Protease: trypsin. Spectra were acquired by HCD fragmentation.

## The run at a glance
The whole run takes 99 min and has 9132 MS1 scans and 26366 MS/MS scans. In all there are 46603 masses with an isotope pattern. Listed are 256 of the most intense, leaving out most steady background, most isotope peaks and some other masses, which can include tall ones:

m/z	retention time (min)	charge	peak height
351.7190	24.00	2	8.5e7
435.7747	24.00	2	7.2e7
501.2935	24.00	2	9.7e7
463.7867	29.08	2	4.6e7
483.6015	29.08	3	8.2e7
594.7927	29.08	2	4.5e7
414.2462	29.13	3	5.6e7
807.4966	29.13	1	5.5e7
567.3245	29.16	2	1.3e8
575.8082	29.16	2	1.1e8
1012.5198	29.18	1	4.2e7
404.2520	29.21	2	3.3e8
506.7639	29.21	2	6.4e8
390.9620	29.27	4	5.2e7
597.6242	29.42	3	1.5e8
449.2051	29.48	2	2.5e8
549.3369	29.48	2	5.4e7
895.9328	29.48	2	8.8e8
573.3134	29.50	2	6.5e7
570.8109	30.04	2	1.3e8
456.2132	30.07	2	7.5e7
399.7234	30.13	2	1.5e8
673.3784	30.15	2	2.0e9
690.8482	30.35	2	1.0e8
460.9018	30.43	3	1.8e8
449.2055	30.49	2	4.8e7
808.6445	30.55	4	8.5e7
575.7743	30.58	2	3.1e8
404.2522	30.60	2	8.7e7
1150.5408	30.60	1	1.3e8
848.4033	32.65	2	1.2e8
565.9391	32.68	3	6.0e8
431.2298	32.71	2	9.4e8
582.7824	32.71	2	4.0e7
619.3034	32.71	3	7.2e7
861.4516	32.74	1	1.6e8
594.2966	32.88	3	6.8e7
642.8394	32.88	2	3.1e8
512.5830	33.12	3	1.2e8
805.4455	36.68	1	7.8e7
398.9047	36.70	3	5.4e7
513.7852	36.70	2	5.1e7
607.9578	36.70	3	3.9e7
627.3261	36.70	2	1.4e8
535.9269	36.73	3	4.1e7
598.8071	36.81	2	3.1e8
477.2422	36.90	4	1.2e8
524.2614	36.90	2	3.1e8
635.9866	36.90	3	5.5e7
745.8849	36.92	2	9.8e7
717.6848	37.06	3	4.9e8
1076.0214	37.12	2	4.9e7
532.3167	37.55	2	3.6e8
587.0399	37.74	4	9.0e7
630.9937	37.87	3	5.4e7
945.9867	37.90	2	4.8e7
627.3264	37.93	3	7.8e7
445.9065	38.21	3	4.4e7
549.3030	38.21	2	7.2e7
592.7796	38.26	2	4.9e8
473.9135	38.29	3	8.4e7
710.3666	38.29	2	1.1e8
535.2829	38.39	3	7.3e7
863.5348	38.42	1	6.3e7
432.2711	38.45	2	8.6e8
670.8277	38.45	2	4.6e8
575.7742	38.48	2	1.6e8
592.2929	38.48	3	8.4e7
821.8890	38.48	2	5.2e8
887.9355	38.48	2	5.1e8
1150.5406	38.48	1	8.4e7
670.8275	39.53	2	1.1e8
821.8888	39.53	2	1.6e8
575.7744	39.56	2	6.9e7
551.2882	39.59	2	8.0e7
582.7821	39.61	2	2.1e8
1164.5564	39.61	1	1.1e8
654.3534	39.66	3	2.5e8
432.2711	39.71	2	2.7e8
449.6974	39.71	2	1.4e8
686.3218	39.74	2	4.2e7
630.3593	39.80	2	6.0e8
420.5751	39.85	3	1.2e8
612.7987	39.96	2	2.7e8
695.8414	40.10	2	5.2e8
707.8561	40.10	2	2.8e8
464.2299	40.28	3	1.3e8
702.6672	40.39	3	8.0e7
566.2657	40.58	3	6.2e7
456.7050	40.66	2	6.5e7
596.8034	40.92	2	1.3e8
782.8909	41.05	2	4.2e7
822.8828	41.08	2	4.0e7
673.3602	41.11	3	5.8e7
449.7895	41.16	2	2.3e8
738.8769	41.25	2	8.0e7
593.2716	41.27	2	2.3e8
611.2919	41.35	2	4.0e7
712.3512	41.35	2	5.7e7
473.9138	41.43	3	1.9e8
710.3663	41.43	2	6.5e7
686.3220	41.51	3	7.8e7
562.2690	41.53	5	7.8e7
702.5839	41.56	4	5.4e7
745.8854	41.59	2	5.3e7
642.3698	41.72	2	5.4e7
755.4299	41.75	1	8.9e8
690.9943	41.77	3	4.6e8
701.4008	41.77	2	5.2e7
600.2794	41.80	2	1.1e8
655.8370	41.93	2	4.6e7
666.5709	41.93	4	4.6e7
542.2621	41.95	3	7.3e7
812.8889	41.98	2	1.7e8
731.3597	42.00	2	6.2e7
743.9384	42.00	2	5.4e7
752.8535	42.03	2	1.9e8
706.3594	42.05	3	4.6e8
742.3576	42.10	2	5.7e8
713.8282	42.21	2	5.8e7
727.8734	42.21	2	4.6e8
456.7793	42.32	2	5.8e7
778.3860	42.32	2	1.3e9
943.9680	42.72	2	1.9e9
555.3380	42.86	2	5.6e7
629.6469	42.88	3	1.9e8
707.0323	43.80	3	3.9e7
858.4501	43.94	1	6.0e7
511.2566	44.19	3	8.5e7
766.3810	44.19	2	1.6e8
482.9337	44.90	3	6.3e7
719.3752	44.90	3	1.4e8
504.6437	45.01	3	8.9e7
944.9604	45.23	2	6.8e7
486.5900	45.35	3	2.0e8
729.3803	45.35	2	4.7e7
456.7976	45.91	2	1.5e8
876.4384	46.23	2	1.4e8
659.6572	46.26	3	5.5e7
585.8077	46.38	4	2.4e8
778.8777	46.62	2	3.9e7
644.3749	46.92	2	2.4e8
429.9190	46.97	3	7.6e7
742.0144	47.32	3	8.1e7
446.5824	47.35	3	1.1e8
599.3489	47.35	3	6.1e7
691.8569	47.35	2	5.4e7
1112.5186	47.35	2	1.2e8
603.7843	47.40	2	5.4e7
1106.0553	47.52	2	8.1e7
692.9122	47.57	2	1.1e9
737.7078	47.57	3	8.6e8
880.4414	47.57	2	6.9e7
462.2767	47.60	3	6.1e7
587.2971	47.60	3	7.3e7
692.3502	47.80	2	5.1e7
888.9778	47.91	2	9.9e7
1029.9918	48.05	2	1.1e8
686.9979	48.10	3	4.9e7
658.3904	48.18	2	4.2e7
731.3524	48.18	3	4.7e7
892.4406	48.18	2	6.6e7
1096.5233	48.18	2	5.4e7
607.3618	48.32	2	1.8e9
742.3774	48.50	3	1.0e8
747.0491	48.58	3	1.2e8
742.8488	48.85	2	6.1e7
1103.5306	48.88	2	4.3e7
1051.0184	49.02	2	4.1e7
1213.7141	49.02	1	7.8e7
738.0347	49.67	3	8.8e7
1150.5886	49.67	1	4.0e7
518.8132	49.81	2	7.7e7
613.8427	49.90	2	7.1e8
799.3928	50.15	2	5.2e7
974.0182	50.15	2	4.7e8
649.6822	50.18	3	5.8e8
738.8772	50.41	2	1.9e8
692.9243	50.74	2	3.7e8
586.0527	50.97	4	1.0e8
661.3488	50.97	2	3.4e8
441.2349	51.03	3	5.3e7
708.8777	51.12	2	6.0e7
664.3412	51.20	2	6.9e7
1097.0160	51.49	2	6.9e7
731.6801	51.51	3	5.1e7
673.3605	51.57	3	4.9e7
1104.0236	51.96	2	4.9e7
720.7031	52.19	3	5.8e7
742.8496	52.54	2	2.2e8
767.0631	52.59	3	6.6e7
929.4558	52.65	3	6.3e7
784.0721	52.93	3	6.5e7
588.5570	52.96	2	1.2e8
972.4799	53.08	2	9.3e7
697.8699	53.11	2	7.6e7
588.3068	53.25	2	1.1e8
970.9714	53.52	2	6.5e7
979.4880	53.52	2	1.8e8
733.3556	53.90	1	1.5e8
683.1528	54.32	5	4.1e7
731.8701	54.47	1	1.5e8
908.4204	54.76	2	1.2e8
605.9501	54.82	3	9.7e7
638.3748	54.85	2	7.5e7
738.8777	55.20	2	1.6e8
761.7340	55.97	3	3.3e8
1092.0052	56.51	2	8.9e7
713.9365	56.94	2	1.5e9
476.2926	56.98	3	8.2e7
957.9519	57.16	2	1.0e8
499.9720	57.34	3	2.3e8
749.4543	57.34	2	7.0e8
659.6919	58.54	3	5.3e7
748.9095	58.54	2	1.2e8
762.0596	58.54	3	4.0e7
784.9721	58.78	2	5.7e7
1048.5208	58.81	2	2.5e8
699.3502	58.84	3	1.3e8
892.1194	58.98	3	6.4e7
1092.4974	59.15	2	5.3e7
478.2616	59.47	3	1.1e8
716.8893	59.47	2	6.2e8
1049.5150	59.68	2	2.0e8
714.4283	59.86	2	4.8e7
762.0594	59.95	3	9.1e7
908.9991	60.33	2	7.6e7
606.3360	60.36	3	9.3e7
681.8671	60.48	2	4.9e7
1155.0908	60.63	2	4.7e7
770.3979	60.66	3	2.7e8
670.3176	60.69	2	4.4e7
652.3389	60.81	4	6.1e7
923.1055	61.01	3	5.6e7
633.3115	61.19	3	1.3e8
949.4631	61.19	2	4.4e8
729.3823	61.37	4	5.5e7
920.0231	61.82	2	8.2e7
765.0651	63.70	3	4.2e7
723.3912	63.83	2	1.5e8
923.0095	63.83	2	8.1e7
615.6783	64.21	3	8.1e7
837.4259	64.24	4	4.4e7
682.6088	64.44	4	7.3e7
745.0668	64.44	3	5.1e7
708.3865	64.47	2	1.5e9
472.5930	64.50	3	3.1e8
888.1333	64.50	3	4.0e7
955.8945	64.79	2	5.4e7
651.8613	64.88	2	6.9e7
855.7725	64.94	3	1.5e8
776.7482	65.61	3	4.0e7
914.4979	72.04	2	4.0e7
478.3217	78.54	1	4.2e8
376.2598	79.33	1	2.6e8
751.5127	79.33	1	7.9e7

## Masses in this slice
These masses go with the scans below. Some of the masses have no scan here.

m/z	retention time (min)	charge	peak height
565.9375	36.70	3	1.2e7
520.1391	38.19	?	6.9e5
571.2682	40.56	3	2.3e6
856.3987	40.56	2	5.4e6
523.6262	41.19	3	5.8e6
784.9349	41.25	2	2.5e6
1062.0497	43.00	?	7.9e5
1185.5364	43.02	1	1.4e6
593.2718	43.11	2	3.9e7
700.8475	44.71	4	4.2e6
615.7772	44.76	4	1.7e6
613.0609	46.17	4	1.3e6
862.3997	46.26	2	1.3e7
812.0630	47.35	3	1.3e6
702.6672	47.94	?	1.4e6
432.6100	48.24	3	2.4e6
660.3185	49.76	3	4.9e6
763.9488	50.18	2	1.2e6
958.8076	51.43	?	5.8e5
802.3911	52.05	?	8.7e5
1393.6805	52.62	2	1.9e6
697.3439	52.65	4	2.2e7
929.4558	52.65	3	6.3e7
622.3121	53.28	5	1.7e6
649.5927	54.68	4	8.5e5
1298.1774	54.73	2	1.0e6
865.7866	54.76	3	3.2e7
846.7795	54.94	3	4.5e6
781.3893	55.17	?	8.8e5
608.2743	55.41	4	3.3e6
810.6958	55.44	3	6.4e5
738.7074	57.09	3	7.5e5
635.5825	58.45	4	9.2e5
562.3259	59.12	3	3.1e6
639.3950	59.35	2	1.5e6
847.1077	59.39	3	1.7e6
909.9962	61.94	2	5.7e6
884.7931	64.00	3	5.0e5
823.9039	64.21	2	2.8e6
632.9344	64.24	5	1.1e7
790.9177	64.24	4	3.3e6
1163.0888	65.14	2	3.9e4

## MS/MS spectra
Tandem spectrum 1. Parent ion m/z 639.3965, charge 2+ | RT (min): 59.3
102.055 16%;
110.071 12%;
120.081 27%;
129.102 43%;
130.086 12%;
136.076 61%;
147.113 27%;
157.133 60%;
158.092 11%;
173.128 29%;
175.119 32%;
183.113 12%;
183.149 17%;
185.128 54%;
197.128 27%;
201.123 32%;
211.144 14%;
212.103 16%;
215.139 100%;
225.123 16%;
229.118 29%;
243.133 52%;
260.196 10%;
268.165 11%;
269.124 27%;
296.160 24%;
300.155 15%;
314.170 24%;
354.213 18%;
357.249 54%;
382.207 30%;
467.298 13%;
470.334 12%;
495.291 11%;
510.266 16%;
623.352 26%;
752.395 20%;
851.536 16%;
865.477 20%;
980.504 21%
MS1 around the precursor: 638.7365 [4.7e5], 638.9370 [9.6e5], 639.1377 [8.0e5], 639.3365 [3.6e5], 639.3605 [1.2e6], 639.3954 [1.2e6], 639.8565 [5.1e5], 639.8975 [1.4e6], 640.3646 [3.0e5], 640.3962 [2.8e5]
Ions assigned:
a2: 215.14
y3: 357.25
b2: 243.13
y1-18: 129.10
internal-LPNG: 382.21
y1: 147.11
internal-PNG: 269.12
b3-18: 296.16
b3: 314.17
a1: 102.06
b2-18: 225.12
y8: 851.54
y4: 470.33
y1-17: 130.09
internal-PNGLL: 495.29
y2: 260.20
Peptide matches:
1. EIALPNGLLPLK (prob. 98%)
Likely co-fragmented peptide: LALDIEIATYR (2+), giving y1 175.12, b2 185.13, y4 510.27, y5 623.35, y6 752.40, y7 865.48, y8 980.50

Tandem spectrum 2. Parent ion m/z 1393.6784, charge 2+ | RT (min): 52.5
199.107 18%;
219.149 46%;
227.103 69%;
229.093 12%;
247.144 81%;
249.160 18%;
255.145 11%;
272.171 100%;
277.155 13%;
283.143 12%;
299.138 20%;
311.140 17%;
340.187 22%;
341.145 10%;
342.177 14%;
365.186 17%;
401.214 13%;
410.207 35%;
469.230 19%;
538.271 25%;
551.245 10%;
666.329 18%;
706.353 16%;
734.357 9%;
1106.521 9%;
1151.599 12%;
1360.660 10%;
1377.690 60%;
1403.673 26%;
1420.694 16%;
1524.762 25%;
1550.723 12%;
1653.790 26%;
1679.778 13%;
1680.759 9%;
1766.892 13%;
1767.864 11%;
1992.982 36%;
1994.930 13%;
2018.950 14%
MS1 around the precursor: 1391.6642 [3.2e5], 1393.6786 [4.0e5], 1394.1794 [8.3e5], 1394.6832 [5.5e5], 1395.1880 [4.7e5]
Ions assigned: -
Peptide matches: none found

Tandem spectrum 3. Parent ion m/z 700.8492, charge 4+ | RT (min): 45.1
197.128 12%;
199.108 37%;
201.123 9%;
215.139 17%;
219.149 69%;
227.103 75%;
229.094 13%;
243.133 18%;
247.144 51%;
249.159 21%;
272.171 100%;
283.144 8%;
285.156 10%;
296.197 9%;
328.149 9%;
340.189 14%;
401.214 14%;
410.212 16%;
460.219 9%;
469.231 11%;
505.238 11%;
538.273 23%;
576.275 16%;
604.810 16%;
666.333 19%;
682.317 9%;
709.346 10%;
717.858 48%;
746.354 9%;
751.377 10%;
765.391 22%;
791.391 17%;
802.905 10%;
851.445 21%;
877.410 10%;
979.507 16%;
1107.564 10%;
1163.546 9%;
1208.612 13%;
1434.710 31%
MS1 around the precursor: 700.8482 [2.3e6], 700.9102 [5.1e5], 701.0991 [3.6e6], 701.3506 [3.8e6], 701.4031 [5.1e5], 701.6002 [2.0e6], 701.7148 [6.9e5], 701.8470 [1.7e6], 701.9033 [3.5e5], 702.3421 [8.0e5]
Ions assigned:
y2: 272.17
internal-PE: 227.10
a2: 219.15
b2: 247.14
y11^2: 717.86
internal-PE-28: 199.11
y11: 1434.71
y4: 538.27
y6: 851.45
y5: 666.33
internal-EI: 243.13
internal-EI-28: 215.14
y12^2: 791.39
y7: 979.51
y9^2: 604.81
b3: 410.21
y3: 401.21
internal-PEI: 340.19
internal-GGN: 229.09
y9: 1208.61
internal-PEIE: 469.23
y11-17^2: 709.35
y8: 1107.56
b7: 751.38
internal-PET: 328.15
Peptide matches:
1. VFYLGGNPEIEFPETQQK[+57.0215]QHEPR (prob. 90%)

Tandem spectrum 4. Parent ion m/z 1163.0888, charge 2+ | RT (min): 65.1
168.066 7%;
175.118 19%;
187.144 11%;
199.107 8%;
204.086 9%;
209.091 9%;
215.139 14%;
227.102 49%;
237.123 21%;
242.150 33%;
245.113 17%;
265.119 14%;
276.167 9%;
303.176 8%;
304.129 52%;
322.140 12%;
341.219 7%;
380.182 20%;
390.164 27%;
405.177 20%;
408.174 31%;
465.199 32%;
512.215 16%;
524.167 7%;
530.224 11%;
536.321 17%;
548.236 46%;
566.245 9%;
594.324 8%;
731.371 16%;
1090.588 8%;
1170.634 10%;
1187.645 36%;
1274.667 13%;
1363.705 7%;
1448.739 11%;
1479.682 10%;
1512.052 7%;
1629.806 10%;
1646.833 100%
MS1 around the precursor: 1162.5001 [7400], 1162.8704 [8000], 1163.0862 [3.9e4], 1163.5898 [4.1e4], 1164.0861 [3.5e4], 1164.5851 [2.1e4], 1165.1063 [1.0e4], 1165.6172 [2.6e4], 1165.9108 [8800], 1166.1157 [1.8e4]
Ions assigned:
y15: 1646.83
internal-TYG-18: 304.13
b2-18: 227.10
b5-18: 548.24
y10: 1187.65
b4: 465.20
b3: 408.17
b3-18: 390.16
internal-TY-28: 237.12
a3: 380.18
y1: 175.12
b2: 245.11
y4: 536.32
internal-TI: 215.14
internal-TY: 265.12
y11: 1274.67
internal-TYG: 322.14
y13: 1448.74
internal-TI-28: 187.14
y15-17: 1629.81
y2: 276.17
b5: 566.25
internal-PT: 199.11
y9: 1090.59
y10^2: 594.32
Peptide matches:
1. [+42.0106]-TTYGTIPTSSSPPTNLEFITR (prob. 99%)

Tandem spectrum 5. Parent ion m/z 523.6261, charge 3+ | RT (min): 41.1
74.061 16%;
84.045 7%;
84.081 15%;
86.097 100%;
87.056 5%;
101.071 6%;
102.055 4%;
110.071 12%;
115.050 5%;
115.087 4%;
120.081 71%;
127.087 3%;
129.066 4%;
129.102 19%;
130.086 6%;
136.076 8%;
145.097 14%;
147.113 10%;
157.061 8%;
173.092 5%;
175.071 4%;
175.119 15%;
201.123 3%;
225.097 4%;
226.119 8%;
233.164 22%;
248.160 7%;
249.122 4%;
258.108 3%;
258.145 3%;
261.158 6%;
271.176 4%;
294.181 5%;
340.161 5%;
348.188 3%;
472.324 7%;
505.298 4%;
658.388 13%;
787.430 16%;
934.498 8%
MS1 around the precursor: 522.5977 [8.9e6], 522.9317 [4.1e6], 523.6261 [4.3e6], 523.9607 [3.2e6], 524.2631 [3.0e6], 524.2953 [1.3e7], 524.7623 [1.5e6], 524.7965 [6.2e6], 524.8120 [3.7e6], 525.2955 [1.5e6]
Ions assigned:
imm L/I: 86.10
y1-18: 129.10
y1^2: 74.06
imm K-17: 84.08
a2: 145.10
imm H: 110.07
y1: 147.11
y2: 248.16
y1-17: 130.09
imm N: 87.06
b2: 173.09
y5: 505.30
internal-TGV: 258.15
Peptide matches:
1. TALSHVDNLITGVTK (prob. 90%)
Likely co-fragmented peptide: IFEGEALLR (2+), giving y1 175.12, b2 261.16, y4 472.32, y6 658.39, y7 787.43, y8 934.50

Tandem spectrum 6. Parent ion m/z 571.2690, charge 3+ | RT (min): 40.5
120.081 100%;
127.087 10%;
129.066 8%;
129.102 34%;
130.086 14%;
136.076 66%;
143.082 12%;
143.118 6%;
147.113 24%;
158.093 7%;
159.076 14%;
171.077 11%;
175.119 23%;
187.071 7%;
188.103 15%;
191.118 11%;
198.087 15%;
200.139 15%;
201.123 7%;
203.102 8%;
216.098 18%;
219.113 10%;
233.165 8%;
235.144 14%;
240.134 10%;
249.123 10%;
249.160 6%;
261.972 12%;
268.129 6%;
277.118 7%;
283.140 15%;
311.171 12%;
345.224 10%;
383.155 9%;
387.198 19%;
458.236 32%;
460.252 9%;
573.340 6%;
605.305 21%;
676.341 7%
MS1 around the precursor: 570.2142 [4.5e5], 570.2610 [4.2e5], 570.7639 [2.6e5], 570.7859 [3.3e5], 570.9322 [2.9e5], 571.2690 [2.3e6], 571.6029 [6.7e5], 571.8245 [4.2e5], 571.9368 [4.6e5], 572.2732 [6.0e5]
Ions assigned:
imm F: 120.08
y1-18: 129.10
y4: 458.24
y1: 147.11
y3: 387.20
b2: 216.10
b2-18: 198.09
y2-17: 283.14
a2: 188.10
y1-17: 130.09
internal-GT: 159.08
b3-18: 311.17
internal-AA: 143.08
internal-AF-28: 191.12
internal-FE-28: 249.12
internal-AF: 219.11
y6: 676.34
internal-FE: 277.12
internal-DA: 187.07
Peptide matches:
1. NTIFESGTDAAFASH[+15.9949]K (prob. 40%)

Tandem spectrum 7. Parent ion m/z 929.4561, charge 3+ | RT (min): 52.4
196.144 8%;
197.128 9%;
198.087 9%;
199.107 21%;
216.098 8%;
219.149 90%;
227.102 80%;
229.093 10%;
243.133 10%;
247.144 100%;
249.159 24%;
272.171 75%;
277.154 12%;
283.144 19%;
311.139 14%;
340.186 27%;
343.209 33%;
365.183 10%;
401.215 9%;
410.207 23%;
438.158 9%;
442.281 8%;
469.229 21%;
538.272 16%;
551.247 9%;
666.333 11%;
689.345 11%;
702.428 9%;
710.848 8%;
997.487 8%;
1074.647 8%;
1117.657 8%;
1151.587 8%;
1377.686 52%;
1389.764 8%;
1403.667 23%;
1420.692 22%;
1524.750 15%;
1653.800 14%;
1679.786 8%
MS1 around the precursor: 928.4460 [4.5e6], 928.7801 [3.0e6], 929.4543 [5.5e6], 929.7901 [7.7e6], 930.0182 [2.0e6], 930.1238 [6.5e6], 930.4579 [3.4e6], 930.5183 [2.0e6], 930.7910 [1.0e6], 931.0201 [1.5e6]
Ions assigned: -
Peptide matches: no reliable match

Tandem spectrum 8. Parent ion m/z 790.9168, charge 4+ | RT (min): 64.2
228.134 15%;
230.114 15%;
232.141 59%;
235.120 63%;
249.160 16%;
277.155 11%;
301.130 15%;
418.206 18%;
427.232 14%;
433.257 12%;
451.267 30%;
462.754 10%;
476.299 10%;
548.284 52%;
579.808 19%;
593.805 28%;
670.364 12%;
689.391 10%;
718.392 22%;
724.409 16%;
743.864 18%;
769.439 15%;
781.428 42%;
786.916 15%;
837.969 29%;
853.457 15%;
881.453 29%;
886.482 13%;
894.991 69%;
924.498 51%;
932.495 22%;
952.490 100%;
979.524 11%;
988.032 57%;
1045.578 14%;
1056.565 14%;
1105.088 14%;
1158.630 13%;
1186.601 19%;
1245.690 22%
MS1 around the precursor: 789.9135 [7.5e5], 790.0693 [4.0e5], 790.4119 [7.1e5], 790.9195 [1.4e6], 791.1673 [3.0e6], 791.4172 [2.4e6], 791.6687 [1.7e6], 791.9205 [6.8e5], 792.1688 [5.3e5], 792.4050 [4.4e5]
Ions assigned:
b8: 952.49
y16^2: 894.99
internal-PH: 235.12
y2: 232.14
y17^2: 988.03
b4: 548.28
a8: 924.50
y14^2: 781.43
y15^2: 837.97
b7: 881.45
b10^2: 593.81
b6: 718.39
y8-17: 932.50
y11-17: 1245.69
b10: 1186.60
y4: 418.21
b12^2: 743.86
y13^2: 724.41
a2: 249.16
a7: 853.46
internal-NI: 228.13
internal-WN: 301.13
y7-17: 769.44
y9-17: 1045.58
y18^2: 1056.57
y19^2: 1105.09
y16-17^2: 886.48
b3: 433.26
y6-17: 670.36
b2: 277.16
y17-17^2: 979.52
Peptide matches:
1. LYRN[+0.9840]GIYAPHWNINANSLLYVIRGEGR (prob. 95%)

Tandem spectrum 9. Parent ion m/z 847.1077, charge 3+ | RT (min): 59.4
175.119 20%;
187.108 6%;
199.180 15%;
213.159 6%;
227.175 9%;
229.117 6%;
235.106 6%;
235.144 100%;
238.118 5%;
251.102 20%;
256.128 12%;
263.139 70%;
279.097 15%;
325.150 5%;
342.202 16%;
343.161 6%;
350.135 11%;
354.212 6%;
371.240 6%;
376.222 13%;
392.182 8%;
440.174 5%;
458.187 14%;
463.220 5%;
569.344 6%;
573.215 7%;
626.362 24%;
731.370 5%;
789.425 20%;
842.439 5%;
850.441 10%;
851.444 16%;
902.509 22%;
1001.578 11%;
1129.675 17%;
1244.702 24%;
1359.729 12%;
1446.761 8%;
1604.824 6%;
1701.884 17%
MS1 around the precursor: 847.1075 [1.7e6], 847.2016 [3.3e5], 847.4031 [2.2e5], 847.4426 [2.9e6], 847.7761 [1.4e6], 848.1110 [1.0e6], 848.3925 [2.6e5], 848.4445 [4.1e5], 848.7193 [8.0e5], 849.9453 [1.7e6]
Ions assigned:
a2: 235.14
b2: 263.14
y11: 1244.70
y6: 626.36
y8: 902.51
y7: 789.43
internal-DY-28: 251.10
y1: 175.12
y16: 1701.88
y10: 1129.68
y16^2: 851.44
internal-LLD: 342.20
internal-LL-28: 199.18
internal-DY: 279.10
internal-PGTSN[+0.9840]: 458.19
b3: 376.22
internal-PGT: 256.13
y12: 1359.73
internal-DYA: 350.14
y9: 1001.58
internal-LL: 227.18
y13: 1446.76
internal-LDY: 392.18
internal-PGTSN[+0.9840]D: 573.22
y3-17: 354.21
y5: 569.34
internal-LD: 229.12
internal-VL: 213.16
internal-PGTS: 343.16
y15: 1604.82
y3: 371.24
internal-YA: 235.11
internal-LDYA: 463.22
internal-PGT-18: 238.12
y16-18^2: 842.44
Peptide matches:
1. YVLLDYAPGTSN[+0.9840]DKVLYGPTPVR (prob. 98%)

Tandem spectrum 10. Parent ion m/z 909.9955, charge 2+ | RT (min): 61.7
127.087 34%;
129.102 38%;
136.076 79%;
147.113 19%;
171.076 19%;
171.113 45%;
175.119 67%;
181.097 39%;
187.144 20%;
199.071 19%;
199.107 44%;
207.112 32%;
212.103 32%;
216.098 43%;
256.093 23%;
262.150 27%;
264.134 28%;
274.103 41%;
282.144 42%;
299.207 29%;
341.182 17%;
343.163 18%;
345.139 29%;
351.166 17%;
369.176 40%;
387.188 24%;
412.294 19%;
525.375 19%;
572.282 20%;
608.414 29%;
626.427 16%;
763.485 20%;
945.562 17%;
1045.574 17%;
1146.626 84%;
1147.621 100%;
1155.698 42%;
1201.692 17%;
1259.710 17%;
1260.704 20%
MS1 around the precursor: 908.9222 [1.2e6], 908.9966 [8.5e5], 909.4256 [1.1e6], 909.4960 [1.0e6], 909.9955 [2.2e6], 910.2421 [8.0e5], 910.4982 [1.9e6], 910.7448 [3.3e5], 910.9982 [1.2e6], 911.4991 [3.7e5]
Ions assigned: -
Peptide matches: not identified

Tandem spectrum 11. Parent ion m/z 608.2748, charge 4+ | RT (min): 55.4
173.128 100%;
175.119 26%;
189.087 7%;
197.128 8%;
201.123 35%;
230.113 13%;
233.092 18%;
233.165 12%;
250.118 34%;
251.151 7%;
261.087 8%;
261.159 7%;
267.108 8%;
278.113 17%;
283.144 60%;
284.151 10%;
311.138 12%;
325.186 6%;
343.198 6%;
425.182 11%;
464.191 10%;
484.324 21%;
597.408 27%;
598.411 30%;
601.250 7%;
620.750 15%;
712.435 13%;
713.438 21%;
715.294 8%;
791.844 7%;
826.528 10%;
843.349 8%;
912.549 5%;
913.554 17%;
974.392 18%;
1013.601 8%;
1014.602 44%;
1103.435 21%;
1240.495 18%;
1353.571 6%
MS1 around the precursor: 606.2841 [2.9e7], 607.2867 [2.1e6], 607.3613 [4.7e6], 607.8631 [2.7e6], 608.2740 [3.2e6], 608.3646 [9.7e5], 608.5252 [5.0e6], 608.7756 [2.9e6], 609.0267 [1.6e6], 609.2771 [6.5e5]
Ions assigned:
a2: 283.14
y1: 175.12
y8: 1103.44
y7: 974.39
y9: 1240.50
y9^2: 620.75
b2: 311.14
b3: 425.18
y3: 464.19
y6: 843.35
y5: 715.29
y4: 601.25
y12^2: 791.84
internal-LTQ: 343.20
internal-LTQ-18: 325.19
y10: 1353.57
Peptide matches:
1. FYNYFLTQLHEMQNHC[+57.0215]ER (prob. 99%)
Likely co-fragmented peptide: TVTSLDLPVLR (2+), giving b2 201.12, y4 484.32, y5 597.41, y6 712.44, y8 912.55, y9 1013.60

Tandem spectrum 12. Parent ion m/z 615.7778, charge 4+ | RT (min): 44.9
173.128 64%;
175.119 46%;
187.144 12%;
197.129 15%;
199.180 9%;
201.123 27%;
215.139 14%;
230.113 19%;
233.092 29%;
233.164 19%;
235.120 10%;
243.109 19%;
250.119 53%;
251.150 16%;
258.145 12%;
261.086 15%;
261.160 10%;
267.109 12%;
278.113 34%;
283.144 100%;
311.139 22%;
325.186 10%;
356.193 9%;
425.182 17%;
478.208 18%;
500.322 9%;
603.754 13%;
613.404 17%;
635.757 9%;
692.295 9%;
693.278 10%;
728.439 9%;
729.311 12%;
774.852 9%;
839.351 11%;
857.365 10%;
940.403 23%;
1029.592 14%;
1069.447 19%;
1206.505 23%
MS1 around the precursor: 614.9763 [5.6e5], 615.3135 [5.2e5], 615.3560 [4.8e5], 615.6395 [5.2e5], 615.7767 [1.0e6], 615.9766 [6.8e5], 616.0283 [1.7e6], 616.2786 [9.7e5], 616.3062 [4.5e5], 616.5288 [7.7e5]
Ions assigned:
a2: 283.14
y1: 175.12
y7-64: 940.40
y9-64: 1206.51
b2: 311.14
y8-64: 1069.45
y3: 478.21
b3: 425.18
y9-64^2: 603.75
y5: 729.31
y6-18: 839.35
y6: 857.37
y10^2: 692.30
y9^2: 635.76
Peptide matches:
1. FYNYFLTQLHEM[+15.9949]QNHC[+71.0371]ER (prob. 40%)

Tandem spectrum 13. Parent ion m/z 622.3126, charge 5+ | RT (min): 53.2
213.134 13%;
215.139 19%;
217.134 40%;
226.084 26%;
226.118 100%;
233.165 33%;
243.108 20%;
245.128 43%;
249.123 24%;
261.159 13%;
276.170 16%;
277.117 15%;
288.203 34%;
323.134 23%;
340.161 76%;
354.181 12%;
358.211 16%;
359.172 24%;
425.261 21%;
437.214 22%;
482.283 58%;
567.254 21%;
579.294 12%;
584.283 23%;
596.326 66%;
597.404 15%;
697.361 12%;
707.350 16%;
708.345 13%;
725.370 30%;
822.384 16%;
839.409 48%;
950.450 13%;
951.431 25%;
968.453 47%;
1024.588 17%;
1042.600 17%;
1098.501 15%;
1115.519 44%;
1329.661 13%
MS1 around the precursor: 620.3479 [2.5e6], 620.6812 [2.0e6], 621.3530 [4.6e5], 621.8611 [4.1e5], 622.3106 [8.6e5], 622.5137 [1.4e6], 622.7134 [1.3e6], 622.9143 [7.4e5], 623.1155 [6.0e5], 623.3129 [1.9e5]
Ions assigned:
internal-PQ: 226.12
internal-PQN: 340.16
y5: 596.33
y4: 482.28
y7: 839.41
y8: 968.45
y9: 1115.52
internal-PF: 245.13
internal-PF-28: 217.13
y2: 288.20
internal-FI-28: 233.17
y6: 725.37
y8-17: 951.43
internal-NPF: 359.17
internal-FE-28: 249.12
internal-PQNPF: 584.28
internal-PQNP: 437.21
y3: 425.26
internal-QN: 243.11
internal-TL: 215.14
internal-FK: 276.17
internal-PFI: 358.21
y7-17: 822.38
y6-18: 707.35
y9-17: 1098.50
internal-FE: 277.12
y11: 1329.66
y6-17: 708.35
internal-FI: 261.16
y3^2: 213.13
y8-18: 950.45
y6-18^2: 354.18
y5-17: 579.29
internal-PQNPFI: 697.36
Peptide matches:
1. SDPQNPFIFKSNKFQTLFENENGHIR (prob. 90%)

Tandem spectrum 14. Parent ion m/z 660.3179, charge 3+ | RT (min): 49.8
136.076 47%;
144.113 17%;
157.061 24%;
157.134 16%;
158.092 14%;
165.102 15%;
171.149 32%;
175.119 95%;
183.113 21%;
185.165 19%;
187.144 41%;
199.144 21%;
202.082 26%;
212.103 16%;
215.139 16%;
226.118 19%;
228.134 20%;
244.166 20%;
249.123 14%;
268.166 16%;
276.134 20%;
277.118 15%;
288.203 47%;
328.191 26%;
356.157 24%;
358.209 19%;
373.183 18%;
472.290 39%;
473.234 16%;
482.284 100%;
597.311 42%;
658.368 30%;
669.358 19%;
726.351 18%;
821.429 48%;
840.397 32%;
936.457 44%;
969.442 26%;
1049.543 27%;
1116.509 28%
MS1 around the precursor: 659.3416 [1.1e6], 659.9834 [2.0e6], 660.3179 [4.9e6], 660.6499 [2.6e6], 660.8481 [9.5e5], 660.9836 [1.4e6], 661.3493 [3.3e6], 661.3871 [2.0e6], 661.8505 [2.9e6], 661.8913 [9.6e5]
Ions assigned:
y4: 482.28
y1: 175.12
y2: 288.20
imm Y: 136.08
y5: 597.31
y7: 840.40
b2: 202.08
y8: 969.44
y6: 726.35
y1-17: 158.09
Peptide matches:
1. SNRFQTLYENEN[+0.9840]GHIR (prob. 99%)

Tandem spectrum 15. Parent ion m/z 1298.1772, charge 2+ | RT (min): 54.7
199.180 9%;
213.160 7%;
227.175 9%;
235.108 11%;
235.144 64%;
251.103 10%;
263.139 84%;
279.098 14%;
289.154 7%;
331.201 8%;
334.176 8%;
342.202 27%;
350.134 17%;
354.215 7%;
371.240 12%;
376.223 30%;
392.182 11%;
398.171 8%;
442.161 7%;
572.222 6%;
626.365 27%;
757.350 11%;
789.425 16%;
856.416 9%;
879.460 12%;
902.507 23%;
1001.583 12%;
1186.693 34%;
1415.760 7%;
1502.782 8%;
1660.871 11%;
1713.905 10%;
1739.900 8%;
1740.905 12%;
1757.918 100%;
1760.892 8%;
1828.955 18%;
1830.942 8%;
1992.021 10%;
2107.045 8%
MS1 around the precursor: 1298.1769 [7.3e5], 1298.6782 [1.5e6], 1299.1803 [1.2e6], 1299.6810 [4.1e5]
Against scan 9, this peptide measures about 56.04 Da heavier. Shared peaks include scan 9's b2, b3, y3, y6, y7, y8 and y9. Moved by the same mass, divided by the ion's charge: that scan's y12 to 1415.76, y13 to 1502.78, y15 to 1660.87, y16 to 1757.92, y16^2 to 879.46.
Ions assigned:
y16: 1757.92
b2: 263.14
a2: 235.14
y10: 1186.69
b3: 376.22
y6: 626.37
internal-LLD: 342.20
y8: 902.51
y17: 1828.96
internal-DYA: 350.13
y7: 789.43
internal-DY: 279.10
y16^2: 879.46
y3: 371.24
y16-17: 1740.91
y9: 1001.58
y15: 1660.87
internal-LDY: 392.18
internal-YA: 235.11
internal-DY-28: 251.10
y18: 1992.02
internal-LL-28: 199.18
internal-LL: 227.18
y19: 2107.05
y16-18: 1739.90
y13: 1502.78
internal-LYG: 334.18
y3-17: 354.22
internal-VL: 213.16
y12: 1415.76
Peptide matches:
1. YVLLDYAPGTSNDK[+57.0215]VLYGPTPVR (prob. 90%)

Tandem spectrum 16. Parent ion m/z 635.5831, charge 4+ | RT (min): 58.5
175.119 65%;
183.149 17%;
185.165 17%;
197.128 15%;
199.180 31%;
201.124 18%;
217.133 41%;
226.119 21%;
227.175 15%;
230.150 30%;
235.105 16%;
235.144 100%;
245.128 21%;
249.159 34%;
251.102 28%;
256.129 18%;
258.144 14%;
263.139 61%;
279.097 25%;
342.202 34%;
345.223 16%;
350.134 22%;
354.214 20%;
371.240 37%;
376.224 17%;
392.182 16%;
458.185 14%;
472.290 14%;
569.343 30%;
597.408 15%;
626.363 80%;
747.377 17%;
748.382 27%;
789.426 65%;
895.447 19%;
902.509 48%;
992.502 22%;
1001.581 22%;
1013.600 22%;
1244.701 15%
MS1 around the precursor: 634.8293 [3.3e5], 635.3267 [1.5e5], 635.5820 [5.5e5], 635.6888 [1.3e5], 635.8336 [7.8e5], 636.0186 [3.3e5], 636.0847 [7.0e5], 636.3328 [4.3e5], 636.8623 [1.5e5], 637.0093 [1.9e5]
Same neutral mass as scan 9, at another charge. The peaks in common include scan 9's y1, y3, y5, y6, y7, y8, y9 and y11.
Ions assigned:
a2: 235.14
y6: 626.36
y7: 789.43
y1: 175.12
b2: 263.14
y8: 902.51
y3: 371.24
internal-LLD: 342.20
internal-LL-28: 199.18
y5: 569.34
internal-DY-28: 251.10
internal-DY: 279.10
y9: 1001.58
internal-DYA: 350.13
b9: 992.50
internal-APG: 226.12
b2-18: 245.13
y3-17: 354.21
internal-PGT: 256.13
b3: 376.22
internal-LDY: 392.18
internal-LL: 227.18
y11: 1244.70
internal-PV: 197.13
internal-PGTSN[+0.9840]: 458.19
y4: 472.29
Peptide matches:
1. YVLLDYAPGTSN[+0.9840]DKVLYGPTPVR (prob. 80%)

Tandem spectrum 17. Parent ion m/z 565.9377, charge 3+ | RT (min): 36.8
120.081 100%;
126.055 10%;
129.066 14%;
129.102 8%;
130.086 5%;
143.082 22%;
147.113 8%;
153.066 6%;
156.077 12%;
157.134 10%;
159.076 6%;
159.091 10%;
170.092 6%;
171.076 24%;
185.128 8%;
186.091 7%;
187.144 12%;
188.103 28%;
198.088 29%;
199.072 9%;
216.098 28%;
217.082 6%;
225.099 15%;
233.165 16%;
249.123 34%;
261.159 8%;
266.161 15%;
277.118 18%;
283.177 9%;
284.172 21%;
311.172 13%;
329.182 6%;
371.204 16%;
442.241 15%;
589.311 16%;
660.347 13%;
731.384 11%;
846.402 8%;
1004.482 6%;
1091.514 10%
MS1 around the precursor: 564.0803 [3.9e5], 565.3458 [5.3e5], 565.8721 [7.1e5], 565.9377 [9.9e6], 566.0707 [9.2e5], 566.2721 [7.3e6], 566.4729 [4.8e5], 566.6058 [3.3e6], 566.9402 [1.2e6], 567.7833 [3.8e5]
Ions assigned:
imm F: 120.08
internal-FE-28: 249.12
b2-18: 198.09
a2: 188.10
b2: 216.10
internal-AA: 143.08
y2: 284.17
internal-FE: 277.12
internal-IF-28: 233.17
y5: 589.31
y3: 371.20
internal-SH: 225.10
y2-18: 266.16
y4: 442.24
b3-18: 311.17
y6: 660.35
y7: 731.38
y11: 1091.51
b2-17: 199.07
y1: 147.11
y1-18: 129.10
internal-IF: 261.16
internal-GT: 159.08
b3: 329.18
y10: 1004.48
internal-ES: 217.08
y1-17: 130.09
Peptide matches:
1. NTIFESGTDAAFASHK (prob. 99%)

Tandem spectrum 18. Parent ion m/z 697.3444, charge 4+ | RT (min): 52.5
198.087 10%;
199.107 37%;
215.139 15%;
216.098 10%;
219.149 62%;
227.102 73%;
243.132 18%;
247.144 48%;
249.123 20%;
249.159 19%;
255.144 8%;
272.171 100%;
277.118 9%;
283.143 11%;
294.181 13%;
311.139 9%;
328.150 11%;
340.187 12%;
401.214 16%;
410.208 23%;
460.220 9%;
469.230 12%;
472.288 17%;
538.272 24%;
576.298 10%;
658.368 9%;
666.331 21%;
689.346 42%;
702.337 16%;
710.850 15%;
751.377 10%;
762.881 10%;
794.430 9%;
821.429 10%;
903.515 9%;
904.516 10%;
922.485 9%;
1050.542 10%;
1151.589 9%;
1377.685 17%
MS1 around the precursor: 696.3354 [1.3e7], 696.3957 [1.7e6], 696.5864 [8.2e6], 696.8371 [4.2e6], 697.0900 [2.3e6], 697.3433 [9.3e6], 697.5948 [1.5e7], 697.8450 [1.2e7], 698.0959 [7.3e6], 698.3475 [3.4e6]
Ions assigned: -
Peptide matches: unidentified

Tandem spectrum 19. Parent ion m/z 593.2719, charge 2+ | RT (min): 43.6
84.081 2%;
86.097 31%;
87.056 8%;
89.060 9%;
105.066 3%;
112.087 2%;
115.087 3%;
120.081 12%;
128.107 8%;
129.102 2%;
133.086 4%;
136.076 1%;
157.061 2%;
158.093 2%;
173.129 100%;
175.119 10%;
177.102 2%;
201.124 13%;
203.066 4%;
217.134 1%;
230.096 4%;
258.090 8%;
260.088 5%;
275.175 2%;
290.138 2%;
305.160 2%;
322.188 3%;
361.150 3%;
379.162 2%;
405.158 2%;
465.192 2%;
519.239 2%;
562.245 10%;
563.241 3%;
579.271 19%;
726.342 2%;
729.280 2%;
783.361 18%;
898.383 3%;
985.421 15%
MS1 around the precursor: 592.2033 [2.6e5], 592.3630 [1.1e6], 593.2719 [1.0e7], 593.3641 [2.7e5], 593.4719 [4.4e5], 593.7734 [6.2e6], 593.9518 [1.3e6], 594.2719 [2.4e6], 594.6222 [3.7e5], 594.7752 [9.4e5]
Ions assigned:
a2: 173.13
imm L/I: 86.10
y4: 579.27
y6: 783.36
y8: 985.42
b2: 201.12
imm F: 120.08
y4-17: 562.25
y1: 175.12
internal-PC[+57.0215]: 258.09
internal-SN[+0.9840]G: 260.09
internal-SN[+0.9840]: 203.07
internal-PC[+57.0215]-28: 230.10
y7: 898.38
y2: 322.19
y5: 726.34
y3-17: 465.19
internal-FPC[+57.0215]: 405.16
imm R-17: 112.09
y1-17: 158.09
y2-17: 305.16
Peptide matches:
1. SISN[+0.9840]GFPC[+57.0215]FR (prob. 99%)

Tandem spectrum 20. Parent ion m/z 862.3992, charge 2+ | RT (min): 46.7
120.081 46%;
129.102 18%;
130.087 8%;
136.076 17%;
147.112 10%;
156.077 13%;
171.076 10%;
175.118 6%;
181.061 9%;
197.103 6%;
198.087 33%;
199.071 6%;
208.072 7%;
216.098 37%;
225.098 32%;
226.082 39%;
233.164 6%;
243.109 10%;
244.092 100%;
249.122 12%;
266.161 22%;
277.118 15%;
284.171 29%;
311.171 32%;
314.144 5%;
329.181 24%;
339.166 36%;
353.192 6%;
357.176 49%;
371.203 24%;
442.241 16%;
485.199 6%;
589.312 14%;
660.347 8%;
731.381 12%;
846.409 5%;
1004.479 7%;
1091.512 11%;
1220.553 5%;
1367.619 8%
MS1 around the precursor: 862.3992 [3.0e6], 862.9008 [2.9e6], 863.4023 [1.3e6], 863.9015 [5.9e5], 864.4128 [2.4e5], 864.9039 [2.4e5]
Relative to scan 17, this peptide measures about 27.99 Da heavier. The peaks in common include scan 17's y2, y3, y4, y5, y6, y7, y10 and y11. Moved by the same mass: that scan's b2 to 244.09, b3 to 357.18.
Ions assigned:
b2: 244.09
b3: 357.18
imm F: 120.08
b2-18: 226.08
a2: 216.10
b3-18: 339.17
internal-SH: 225.10
y2: 284.17
a3: 329.18
y3: 371.20
y2-18: 266.16
y1-18: 129.10
y4: 442.24
internal-FE: 277.12
y5: 589.31
internal-FE-28: 249.12
y7: 731.38
y11: 1091.51
y1: 147.11
y13: 1367.62
y1-17: 130.09
y6: 660.35
y10: 1004.48
y3-18: 353.19
internal-SH-28: 197.10
y8: 846.41
y12: 1220.55
Peptide matches:
1. [+27.9949]-NTIFESGTDAAFASHK (prob. 85%)

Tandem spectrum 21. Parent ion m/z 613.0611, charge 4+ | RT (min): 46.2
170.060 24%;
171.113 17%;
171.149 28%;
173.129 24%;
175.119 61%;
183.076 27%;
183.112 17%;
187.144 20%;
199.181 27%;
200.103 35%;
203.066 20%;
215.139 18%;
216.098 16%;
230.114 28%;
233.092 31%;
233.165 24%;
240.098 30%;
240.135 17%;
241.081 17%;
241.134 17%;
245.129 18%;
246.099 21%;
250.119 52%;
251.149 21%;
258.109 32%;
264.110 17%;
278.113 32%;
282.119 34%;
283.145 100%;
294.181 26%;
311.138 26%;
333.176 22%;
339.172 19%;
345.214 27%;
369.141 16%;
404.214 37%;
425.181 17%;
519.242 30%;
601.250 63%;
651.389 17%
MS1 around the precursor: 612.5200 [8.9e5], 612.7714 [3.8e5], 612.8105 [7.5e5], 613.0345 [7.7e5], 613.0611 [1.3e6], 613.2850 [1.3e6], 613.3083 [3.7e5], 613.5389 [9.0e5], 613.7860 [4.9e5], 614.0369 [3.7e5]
Ions assigned:
y4: 404.21
b2: 200.10
y5: 519.24
b2-17: 183.08
b3-18: 311.14
y3: 333.18
Peptide matches:
1. AQEQVVAGTMHHLTIEAIDAGEK picked at isotope +1 (prob. 60%)

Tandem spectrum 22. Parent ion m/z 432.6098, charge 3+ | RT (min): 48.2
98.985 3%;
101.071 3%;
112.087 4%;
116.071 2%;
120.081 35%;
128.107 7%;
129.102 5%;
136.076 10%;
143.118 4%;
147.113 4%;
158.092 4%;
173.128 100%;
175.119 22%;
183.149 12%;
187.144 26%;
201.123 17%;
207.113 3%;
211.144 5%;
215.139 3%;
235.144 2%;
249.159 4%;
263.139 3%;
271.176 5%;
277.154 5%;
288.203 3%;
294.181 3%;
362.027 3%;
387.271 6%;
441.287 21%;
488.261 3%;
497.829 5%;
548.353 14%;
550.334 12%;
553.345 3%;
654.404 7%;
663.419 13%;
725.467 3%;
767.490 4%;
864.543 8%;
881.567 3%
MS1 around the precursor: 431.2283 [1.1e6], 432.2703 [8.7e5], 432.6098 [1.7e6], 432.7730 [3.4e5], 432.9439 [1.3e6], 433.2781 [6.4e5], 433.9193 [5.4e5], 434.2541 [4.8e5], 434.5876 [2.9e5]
Ions assigned:
a2: 173.13
internal-LT-28: 187.14
y1: 175.12
y7^2: 441.29
b2: 201.12
y9^2: 548.35
internal-LP-28: 183.15
y7-17: 864.54
y5-17: 654.40
y8^2: 497.83
y2-17: 271.18
internal-LP: 211.14
y1-17: 158.09
y6-17: 767.49
imm R-17: 112.09
internal-LT: 215.14
y2: 288.20
y7: 881.57
Peptide matches:
1. SLTLPILRNLR (prob. 99%)

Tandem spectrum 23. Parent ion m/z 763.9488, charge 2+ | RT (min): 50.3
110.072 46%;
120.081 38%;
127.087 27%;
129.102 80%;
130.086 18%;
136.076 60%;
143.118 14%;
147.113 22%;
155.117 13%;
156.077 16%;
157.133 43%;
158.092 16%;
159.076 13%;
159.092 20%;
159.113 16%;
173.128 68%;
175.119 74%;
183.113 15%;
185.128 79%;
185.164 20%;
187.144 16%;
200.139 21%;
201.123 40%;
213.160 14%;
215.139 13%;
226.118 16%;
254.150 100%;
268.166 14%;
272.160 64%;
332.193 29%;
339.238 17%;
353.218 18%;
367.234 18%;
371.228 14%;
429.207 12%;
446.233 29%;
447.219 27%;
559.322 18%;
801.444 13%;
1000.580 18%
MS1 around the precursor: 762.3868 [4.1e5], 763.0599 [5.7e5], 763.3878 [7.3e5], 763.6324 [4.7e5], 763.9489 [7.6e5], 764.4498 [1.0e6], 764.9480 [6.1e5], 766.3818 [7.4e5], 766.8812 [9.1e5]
Ions assigned: -
Peptide matches: no confident match

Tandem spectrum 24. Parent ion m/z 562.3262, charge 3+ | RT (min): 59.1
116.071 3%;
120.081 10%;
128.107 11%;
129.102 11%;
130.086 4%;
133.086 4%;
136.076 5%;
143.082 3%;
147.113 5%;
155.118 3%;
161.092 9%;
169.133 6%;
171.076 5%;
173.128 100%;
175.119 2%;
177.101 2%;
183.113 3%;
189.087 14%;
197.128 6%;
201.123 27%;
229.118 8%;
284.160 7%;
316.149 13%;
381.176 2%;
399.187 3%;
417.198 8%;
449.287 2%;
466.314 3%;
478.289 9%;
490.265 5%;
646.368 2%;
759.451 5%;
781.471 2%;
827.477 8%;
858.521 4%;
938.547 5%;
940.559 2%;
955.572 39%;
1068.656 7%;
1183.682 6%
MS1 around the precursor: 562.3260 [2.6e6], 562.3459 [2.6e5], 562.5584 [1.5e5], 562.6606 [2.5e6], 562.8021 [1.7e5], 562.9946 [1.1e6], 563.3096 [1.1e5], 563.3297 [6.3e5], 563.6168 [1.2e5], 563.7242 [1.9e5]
Ions assigned:
a2: 201.12
b3: 316.15
y1-18: 129.10
b2: 229.12
y6: 759.45
y1: 147.11
y1-17: 130.09
y5: 646.37
Peptide matches:
1. EVSVRNQILELEKK (prob. 50%)
2. KYPILDDKPINQLK (prob. 5%)
Another sequence also explains some of the peaks.

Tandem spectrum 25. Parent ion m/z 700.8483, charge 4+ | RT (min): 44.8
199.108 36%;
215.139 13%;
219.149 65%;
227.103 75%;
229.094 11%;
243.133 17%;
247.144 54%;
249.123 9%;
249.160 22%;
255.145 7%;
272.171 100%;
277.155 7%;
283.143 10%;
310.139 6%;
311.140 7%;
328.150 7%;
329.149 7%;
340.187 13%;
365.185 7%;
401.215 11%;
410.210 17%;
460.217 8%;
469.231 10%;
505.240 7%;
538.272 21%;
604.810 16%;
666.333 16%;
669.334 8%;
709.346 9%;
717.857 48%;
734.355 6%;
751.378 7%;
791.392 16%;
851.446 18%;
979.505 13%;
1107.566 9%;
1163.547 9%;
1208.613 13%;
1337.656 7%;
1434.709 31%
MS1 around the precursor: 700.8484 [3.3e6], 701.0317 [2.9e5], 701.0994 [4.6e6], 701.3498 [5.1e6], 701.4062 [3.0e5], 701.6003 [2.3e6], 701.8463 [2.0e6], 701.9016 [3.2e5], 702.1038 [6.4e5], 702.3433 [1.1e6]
The same precursor as scan 3 and at about the same time. Recurring here: scan 3's y6, y7, y8, y9, y9^2, y11, y11^2 and y12^2.
Ions assigned:
y2: 272.17
internal-PE: 227.10
a2: 219.15
b2: 247.14
y11^2: 717.86
internal-PE-28: 199.11
y11: 1434.71
internal-YL-28: 249.16
y4: 538.27
y6: 851.45
internal-EI: 243.13
b3: 410.21
y5: 666.33
y12^2: 791.39
y9^2: 604.81
y9: 1208.61
internal-PEI: 340.19
internal-EI-28: 215.14
y7: 979.51
internal-GGN: 229.09
y3: 401.22
internal-PEIE: 469.23
internal-FY-28: 283.14
y8: 1107.57
y11-17^2: 709.35
y10^2: 669.33
b7: 751.38
internal-PET: 328.15
internal-YL: 277.16
internal-FY: 311.14
y2-17: 255.15
y10: 1337.66
b7-17: 734.36
internal-PET-18: 310.14
Peptide matches:
1. VFYLGGNPEIEFPETQQK[+57.0215]QHEPR (prob. 90%)

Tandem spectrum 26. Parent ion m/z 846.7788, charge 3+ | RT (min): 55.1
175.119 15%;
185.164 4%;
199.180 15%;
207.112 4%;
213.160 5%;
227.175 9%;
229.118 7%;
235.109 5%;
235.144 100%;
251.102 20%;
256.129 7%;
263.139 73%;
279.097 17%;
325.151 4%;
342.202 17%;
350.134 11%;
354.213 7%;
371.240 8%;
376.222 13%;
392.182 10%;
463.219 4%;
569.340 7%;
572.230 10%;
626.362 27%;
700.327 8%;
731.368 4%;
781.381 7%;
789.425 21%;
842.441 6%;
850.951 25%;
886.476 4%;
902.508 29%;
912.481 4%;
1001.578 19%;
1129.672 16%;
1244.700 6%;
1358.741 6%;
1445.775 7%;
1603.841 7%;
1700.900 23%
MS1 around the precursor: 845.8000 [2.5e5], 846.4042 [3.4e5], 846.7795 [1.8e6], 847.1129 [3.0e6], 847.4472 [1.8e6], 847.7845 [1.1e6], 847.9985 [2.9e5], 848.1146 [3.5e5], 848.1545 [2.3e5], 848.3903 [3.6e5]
Relative to scan 15, the neutral mass is about 57.03 Da lighter. Shared peaks include that scan's b2, b3, y3, y6, y7, y8 and y9. Shifted by that mass: that scan's y10 to 1129.67, y12 to 1358.74, y13 to 1445.78, y15 to 1603.84, y16 to 1700.90.
Ions assigned:
a2: 235.14
b2: 263.14
y8: 902.51
y6: 626.36
y16^2: 850.95
y16: 1700.90
y7: 789.43
internal-DY-28: 251.10
y9: 1001.58
internal-LLD: 342.20
internal-DY: 279.10
y10: 1129.67
y1: 175.12
internal-LL-28: 199.18
b3: 376.22
internal-DYA: 350.13
internal-PGTSND: 572.23
internal-LDY: 392.18
internal-LL: 227.18
y3: 371.24
internal-LD: 229.12
y3-17: 354.21
internal-PGT: 256.13
y13: 1445.78
y15: 1603.84
y5: 569.34
y12: 1358.74
y11: 1244.70
y16-17^2: 842.44
internal-VL: 213.16
internal-YA: 235.11
internal-YA-28: 207.11
internal-LDYA: 463.22
internal-VL-28: 185.16
y17^2: 886.48
Peptide matches:
1. YVLLDYAPGTSNDKVLYGPTPVR (prob. 99%)

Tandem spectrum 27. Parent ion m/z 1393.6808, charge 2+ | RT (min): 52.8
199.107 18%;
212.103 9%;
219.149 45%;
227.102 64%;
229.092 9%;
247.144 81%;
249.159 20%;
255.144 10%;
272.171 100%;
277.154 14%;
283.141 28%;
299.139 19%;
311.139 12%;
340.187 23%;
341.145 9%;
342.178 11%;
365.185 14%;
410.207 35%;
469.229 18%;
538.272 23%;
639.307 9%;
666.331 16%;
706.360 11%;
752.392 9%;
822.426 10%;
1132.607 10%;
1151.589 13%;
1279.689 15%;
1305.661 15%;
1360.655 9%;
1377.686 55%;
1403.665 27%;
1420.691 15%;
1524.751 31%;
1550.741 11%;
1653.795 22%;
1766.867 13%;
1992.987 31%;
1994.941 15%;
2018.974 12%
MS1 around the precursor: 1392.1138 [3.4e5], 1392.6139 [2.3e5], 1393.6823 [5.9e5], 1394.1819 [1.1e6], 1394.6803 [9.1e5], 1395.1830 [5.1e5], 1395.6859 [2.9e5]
Ions assigned: -
Peptide matches: no reliable match

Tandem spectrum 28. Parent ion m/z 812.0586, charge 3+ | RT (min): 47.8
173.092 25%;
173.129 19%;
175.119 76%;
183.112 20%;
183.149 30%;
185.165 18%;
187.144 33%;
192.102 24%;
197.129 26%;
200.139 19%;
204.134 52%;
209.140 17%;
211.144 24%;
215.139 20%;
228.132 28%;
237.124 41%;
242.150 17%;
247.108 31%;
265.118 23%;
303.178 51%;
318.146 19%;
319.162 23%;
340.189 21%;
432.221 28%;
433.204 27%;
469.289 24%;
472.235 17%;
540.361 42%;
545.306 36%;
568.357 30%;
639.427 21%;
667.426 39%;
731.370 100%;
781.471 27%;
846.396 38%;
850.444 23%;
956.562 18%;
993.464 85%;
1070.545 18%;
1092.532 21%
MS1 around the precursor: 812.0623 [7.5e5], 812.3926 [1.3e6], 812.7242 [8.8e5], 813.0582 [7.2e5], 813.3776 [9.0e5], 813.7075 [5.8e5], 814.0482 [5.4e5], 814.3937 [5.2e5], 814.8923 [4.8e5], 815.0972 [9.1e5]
Ions assigned: -
Peptide matches: none found

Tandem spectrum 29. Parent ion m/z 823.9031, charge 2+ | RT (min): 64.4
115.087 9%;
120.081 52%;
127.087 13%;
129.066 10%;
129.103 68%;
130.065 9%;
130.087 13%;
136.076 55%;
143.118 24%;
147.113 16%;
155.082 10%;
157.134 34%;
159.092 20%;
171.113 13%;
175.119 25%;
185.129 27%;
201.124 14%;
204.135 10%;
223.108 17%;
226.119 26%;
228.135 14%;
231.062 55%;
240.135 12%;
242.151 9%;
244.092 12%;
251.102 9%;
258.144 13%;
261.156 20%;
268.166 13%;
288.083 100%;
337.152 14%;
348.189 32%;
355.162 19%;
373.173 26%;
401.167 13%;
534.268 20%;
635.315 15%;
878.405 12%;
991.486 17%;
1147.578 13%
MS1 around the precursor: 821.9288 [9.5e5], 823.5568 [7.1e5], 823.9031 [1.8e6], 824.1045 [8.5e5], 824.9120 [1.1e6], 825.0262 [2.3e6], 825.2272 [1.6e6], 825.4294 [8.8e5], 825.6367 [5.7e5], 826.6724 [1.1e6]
Ions assigned:
b3: 288.08
y1-18: 129.10
b2: 231.06
y4: 348.19
a4: 373.17
y3: 261.16
imm W: 159.09
y5: 534.27
y9: 991.49
y1: 147.11
y6: 635.32
b4: 401.17
y1-17: 130.09
y11: 1147.58
y8: 878.41
y2: 204.14
Peptide matches:
1. DDGIVGVLNETWSGGK (prob. 99%)

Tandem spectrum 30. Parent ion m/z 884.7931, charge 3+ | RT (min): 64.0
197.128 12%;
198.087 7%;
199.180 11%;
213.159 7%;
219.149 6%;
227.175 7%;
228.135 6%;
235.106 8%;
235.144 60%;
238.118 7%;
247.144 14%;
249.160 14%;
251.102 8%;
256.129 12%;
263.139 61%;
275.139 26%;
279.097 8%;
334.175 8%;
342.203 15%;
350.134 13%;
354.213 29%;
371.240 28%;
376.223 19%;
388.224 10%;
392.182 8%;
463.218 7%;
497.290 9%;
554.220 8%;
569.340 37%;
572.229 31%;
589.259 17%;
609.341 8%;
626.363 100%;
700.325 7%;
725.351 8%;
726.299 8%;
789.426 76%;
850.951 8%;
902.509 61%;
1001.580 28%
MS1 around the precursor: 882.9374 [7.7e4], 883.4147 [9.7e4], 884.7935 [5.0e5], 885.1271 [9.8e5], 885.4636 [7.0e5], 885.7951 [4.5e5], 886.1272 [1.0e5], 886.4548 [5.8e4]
Ions assigned:
y6: 626.36
y7: 789.43
y8: 902.51
b2: 263.14
a2: 235.14
y5: 569.34
internal-PGTSND: 572.23
y3-17: 354.21
y9: 1001.58
y3: 371.24
b3: 376.22
internal-K[+114.0317]V: 342.20
internal-DYA: 350.13
internal-PV: 197.13
internal-PGT: 256.13
internal-LL-28: 199.18
internal-YA: 235.11
internal-LYG: 334.18
y6-17: 609.34
internal-DY-28: 251.10
internal-DY: 279.10
internal-LDY: 392.18
internal-LL: 227.18
internal-VL: 213.16
internal-LDYA: 463.22
internal-PGT-18: 238.12
y4-17^2: 228.14
Peptide matches:
1. YVLLDYAPGTSNDK[+114.0317]VLYGPTPVR (prob. 30%)

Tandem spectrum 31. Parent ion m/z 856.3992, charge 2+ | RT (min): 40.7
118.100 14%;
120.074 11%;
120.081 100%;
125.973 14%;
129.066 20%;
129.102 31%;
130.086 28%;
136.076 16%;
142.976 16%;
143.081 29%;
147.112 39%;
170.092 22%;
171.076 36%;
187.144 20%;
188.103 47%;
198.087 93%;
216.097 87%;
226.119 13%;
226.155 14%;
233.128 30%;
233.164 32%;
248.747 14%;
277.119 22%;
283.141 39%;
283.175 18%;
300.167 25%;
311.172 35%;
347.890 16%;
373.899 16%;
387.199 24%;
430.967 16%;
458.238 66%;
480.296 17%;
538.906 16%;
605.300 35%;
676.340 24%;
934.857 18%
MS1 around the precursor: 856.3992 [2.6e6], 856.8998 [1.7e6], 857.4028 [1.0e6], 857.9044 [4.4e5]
Ions assigned:
imm F: 120.08
b2-18: 198.09
b2: 216.10
y4: 458.24
a2: 188.10
y2-17: 283.14
y1: 147.11
b5: 605.30
b3-18: 311.17
y1-18: 129.10
internal-AA: 143.08
y1-17: 130.09
y2: 300.17
y3: 387.20
y6: 676.34
internal-FE: 277.12
Peptide matches:
1. NTIFESGTDAAFASH[+15.9949]K (prob. 40%)

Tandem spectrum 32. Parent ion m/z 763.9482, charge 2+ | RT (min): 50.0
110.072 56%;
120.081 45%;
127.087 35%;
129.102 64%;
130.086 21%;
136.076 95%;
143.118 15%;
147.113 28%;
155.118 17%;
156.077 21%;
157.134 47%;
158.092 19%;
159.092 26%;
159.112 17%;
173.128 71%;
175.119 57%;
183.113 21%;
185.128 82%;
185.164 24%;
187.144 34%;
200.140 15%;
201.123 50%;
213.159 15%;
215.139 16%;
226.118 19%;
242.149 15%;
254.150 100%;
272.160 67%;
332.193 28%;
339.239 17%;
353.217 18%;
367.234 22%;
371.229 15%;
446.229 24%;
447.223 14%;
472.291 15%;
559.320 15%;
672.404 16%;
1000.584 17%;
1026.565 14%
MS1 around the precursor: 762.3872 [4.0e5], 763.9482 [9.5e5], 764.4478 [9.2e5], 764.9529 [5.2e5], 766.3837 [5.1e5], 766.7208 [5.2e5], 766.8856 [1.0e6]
Ions assigned: -
Peptide matches: no reliable match

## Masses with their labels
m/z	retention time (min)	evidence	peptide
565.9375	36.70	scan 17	NTIFESGTDAAFASHK
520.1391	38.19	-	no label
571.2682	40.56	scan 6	NTIFESGTDAAFASH[+15.9949]K (only a guess)
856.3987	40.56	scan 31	NTIFESGTDAAFASH[+15.9949]K (only a guess)
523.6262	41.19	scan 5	TALSHVDNLITGVTK
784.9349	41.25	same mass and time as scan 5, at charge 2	TALSHVDNLITGVTK
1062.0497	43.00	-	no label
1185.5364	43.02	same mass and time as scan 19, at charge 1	SISN[+0.9840]GFPC[+57.0215]FR
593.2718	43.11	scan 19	SISN[+0.9840]GFPC[+57.0215]FR
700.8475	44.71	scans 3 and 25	VFYLGGNPEIEFPETQQK[+57.0215]QHEPR
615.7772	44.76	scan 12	FYNYFLTQLHEM[+15.9949]QNHC[+71.0371]ER (only a guess)
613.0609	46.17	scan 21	AQEQVVAGTMHHLTIEAIDAGEK picked at isotope +1 (uncertain)
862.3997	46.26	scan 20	[+27.9949]-NTIFESGTDAAFASHK
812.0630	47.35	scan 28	no label
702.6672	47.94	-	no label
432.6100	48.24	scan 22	SLTLPILRNLR
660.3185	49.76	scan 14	SNRFQTLYENEN[+0.9840]GHIR
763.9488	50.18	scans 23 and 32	no label
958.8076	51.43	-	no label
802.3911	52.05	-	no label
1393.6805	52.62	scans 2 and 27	no label
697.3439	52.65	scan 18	no label
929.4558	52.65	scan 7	no label
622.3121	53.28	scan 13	SDPQNPFIFKSNKFQTLFENENGHIR
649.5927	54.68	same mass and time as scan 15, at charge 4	YVLLDYAPGTSNDK[+57.0215]VLYGPTPVR
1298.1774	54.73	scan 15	YVLLDYAPGTSNDK[+57.0215]VLYGPTPVR
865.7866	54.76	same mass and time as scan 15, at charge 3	YVLLDYAPGTSNDK[+57.0215]VLYGPTPVR
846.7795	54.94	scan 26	YVLLDYAPGTSNDKVLYGPTPVR
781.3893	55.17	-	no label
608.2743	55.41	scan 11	FYNYFLTQLHEMQNHC[+57.0215]ER
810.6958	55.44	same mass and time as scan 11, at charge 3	FYNYFLTQLHEMQNHC[+57.0215]ER
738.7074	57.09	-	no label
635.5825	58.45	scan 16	YVLLDYAPGTSN[+0.9840]DKVLYGPTPVR (uncertain)
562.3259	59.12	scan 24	EVSVRNQILELEKK (only a guess)
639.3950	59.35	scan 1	EIALPNGLLPLK
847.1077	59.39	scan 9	YVLLDYAPGTSN[+0.9840]DKVLYGPTPVR
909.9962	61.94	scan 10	no label
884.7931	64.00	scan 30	YVLLDYAPGTSNDK[+114.0317]VLYGPTPVR (only a guess)
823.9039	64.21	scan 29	DDGIVGVLNETWSGGK
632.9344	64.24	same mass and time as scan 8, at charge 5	LYRN[+0.9840]GIYAPHWNINANSLLYVIRGEGR
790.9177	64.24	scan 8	LYRN[+0.9840]GIYAPHWNINANSLLYVIRGEGR
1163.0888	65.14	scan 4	[+42.0106]-TTYGTIPTSSSPPTNLEFITR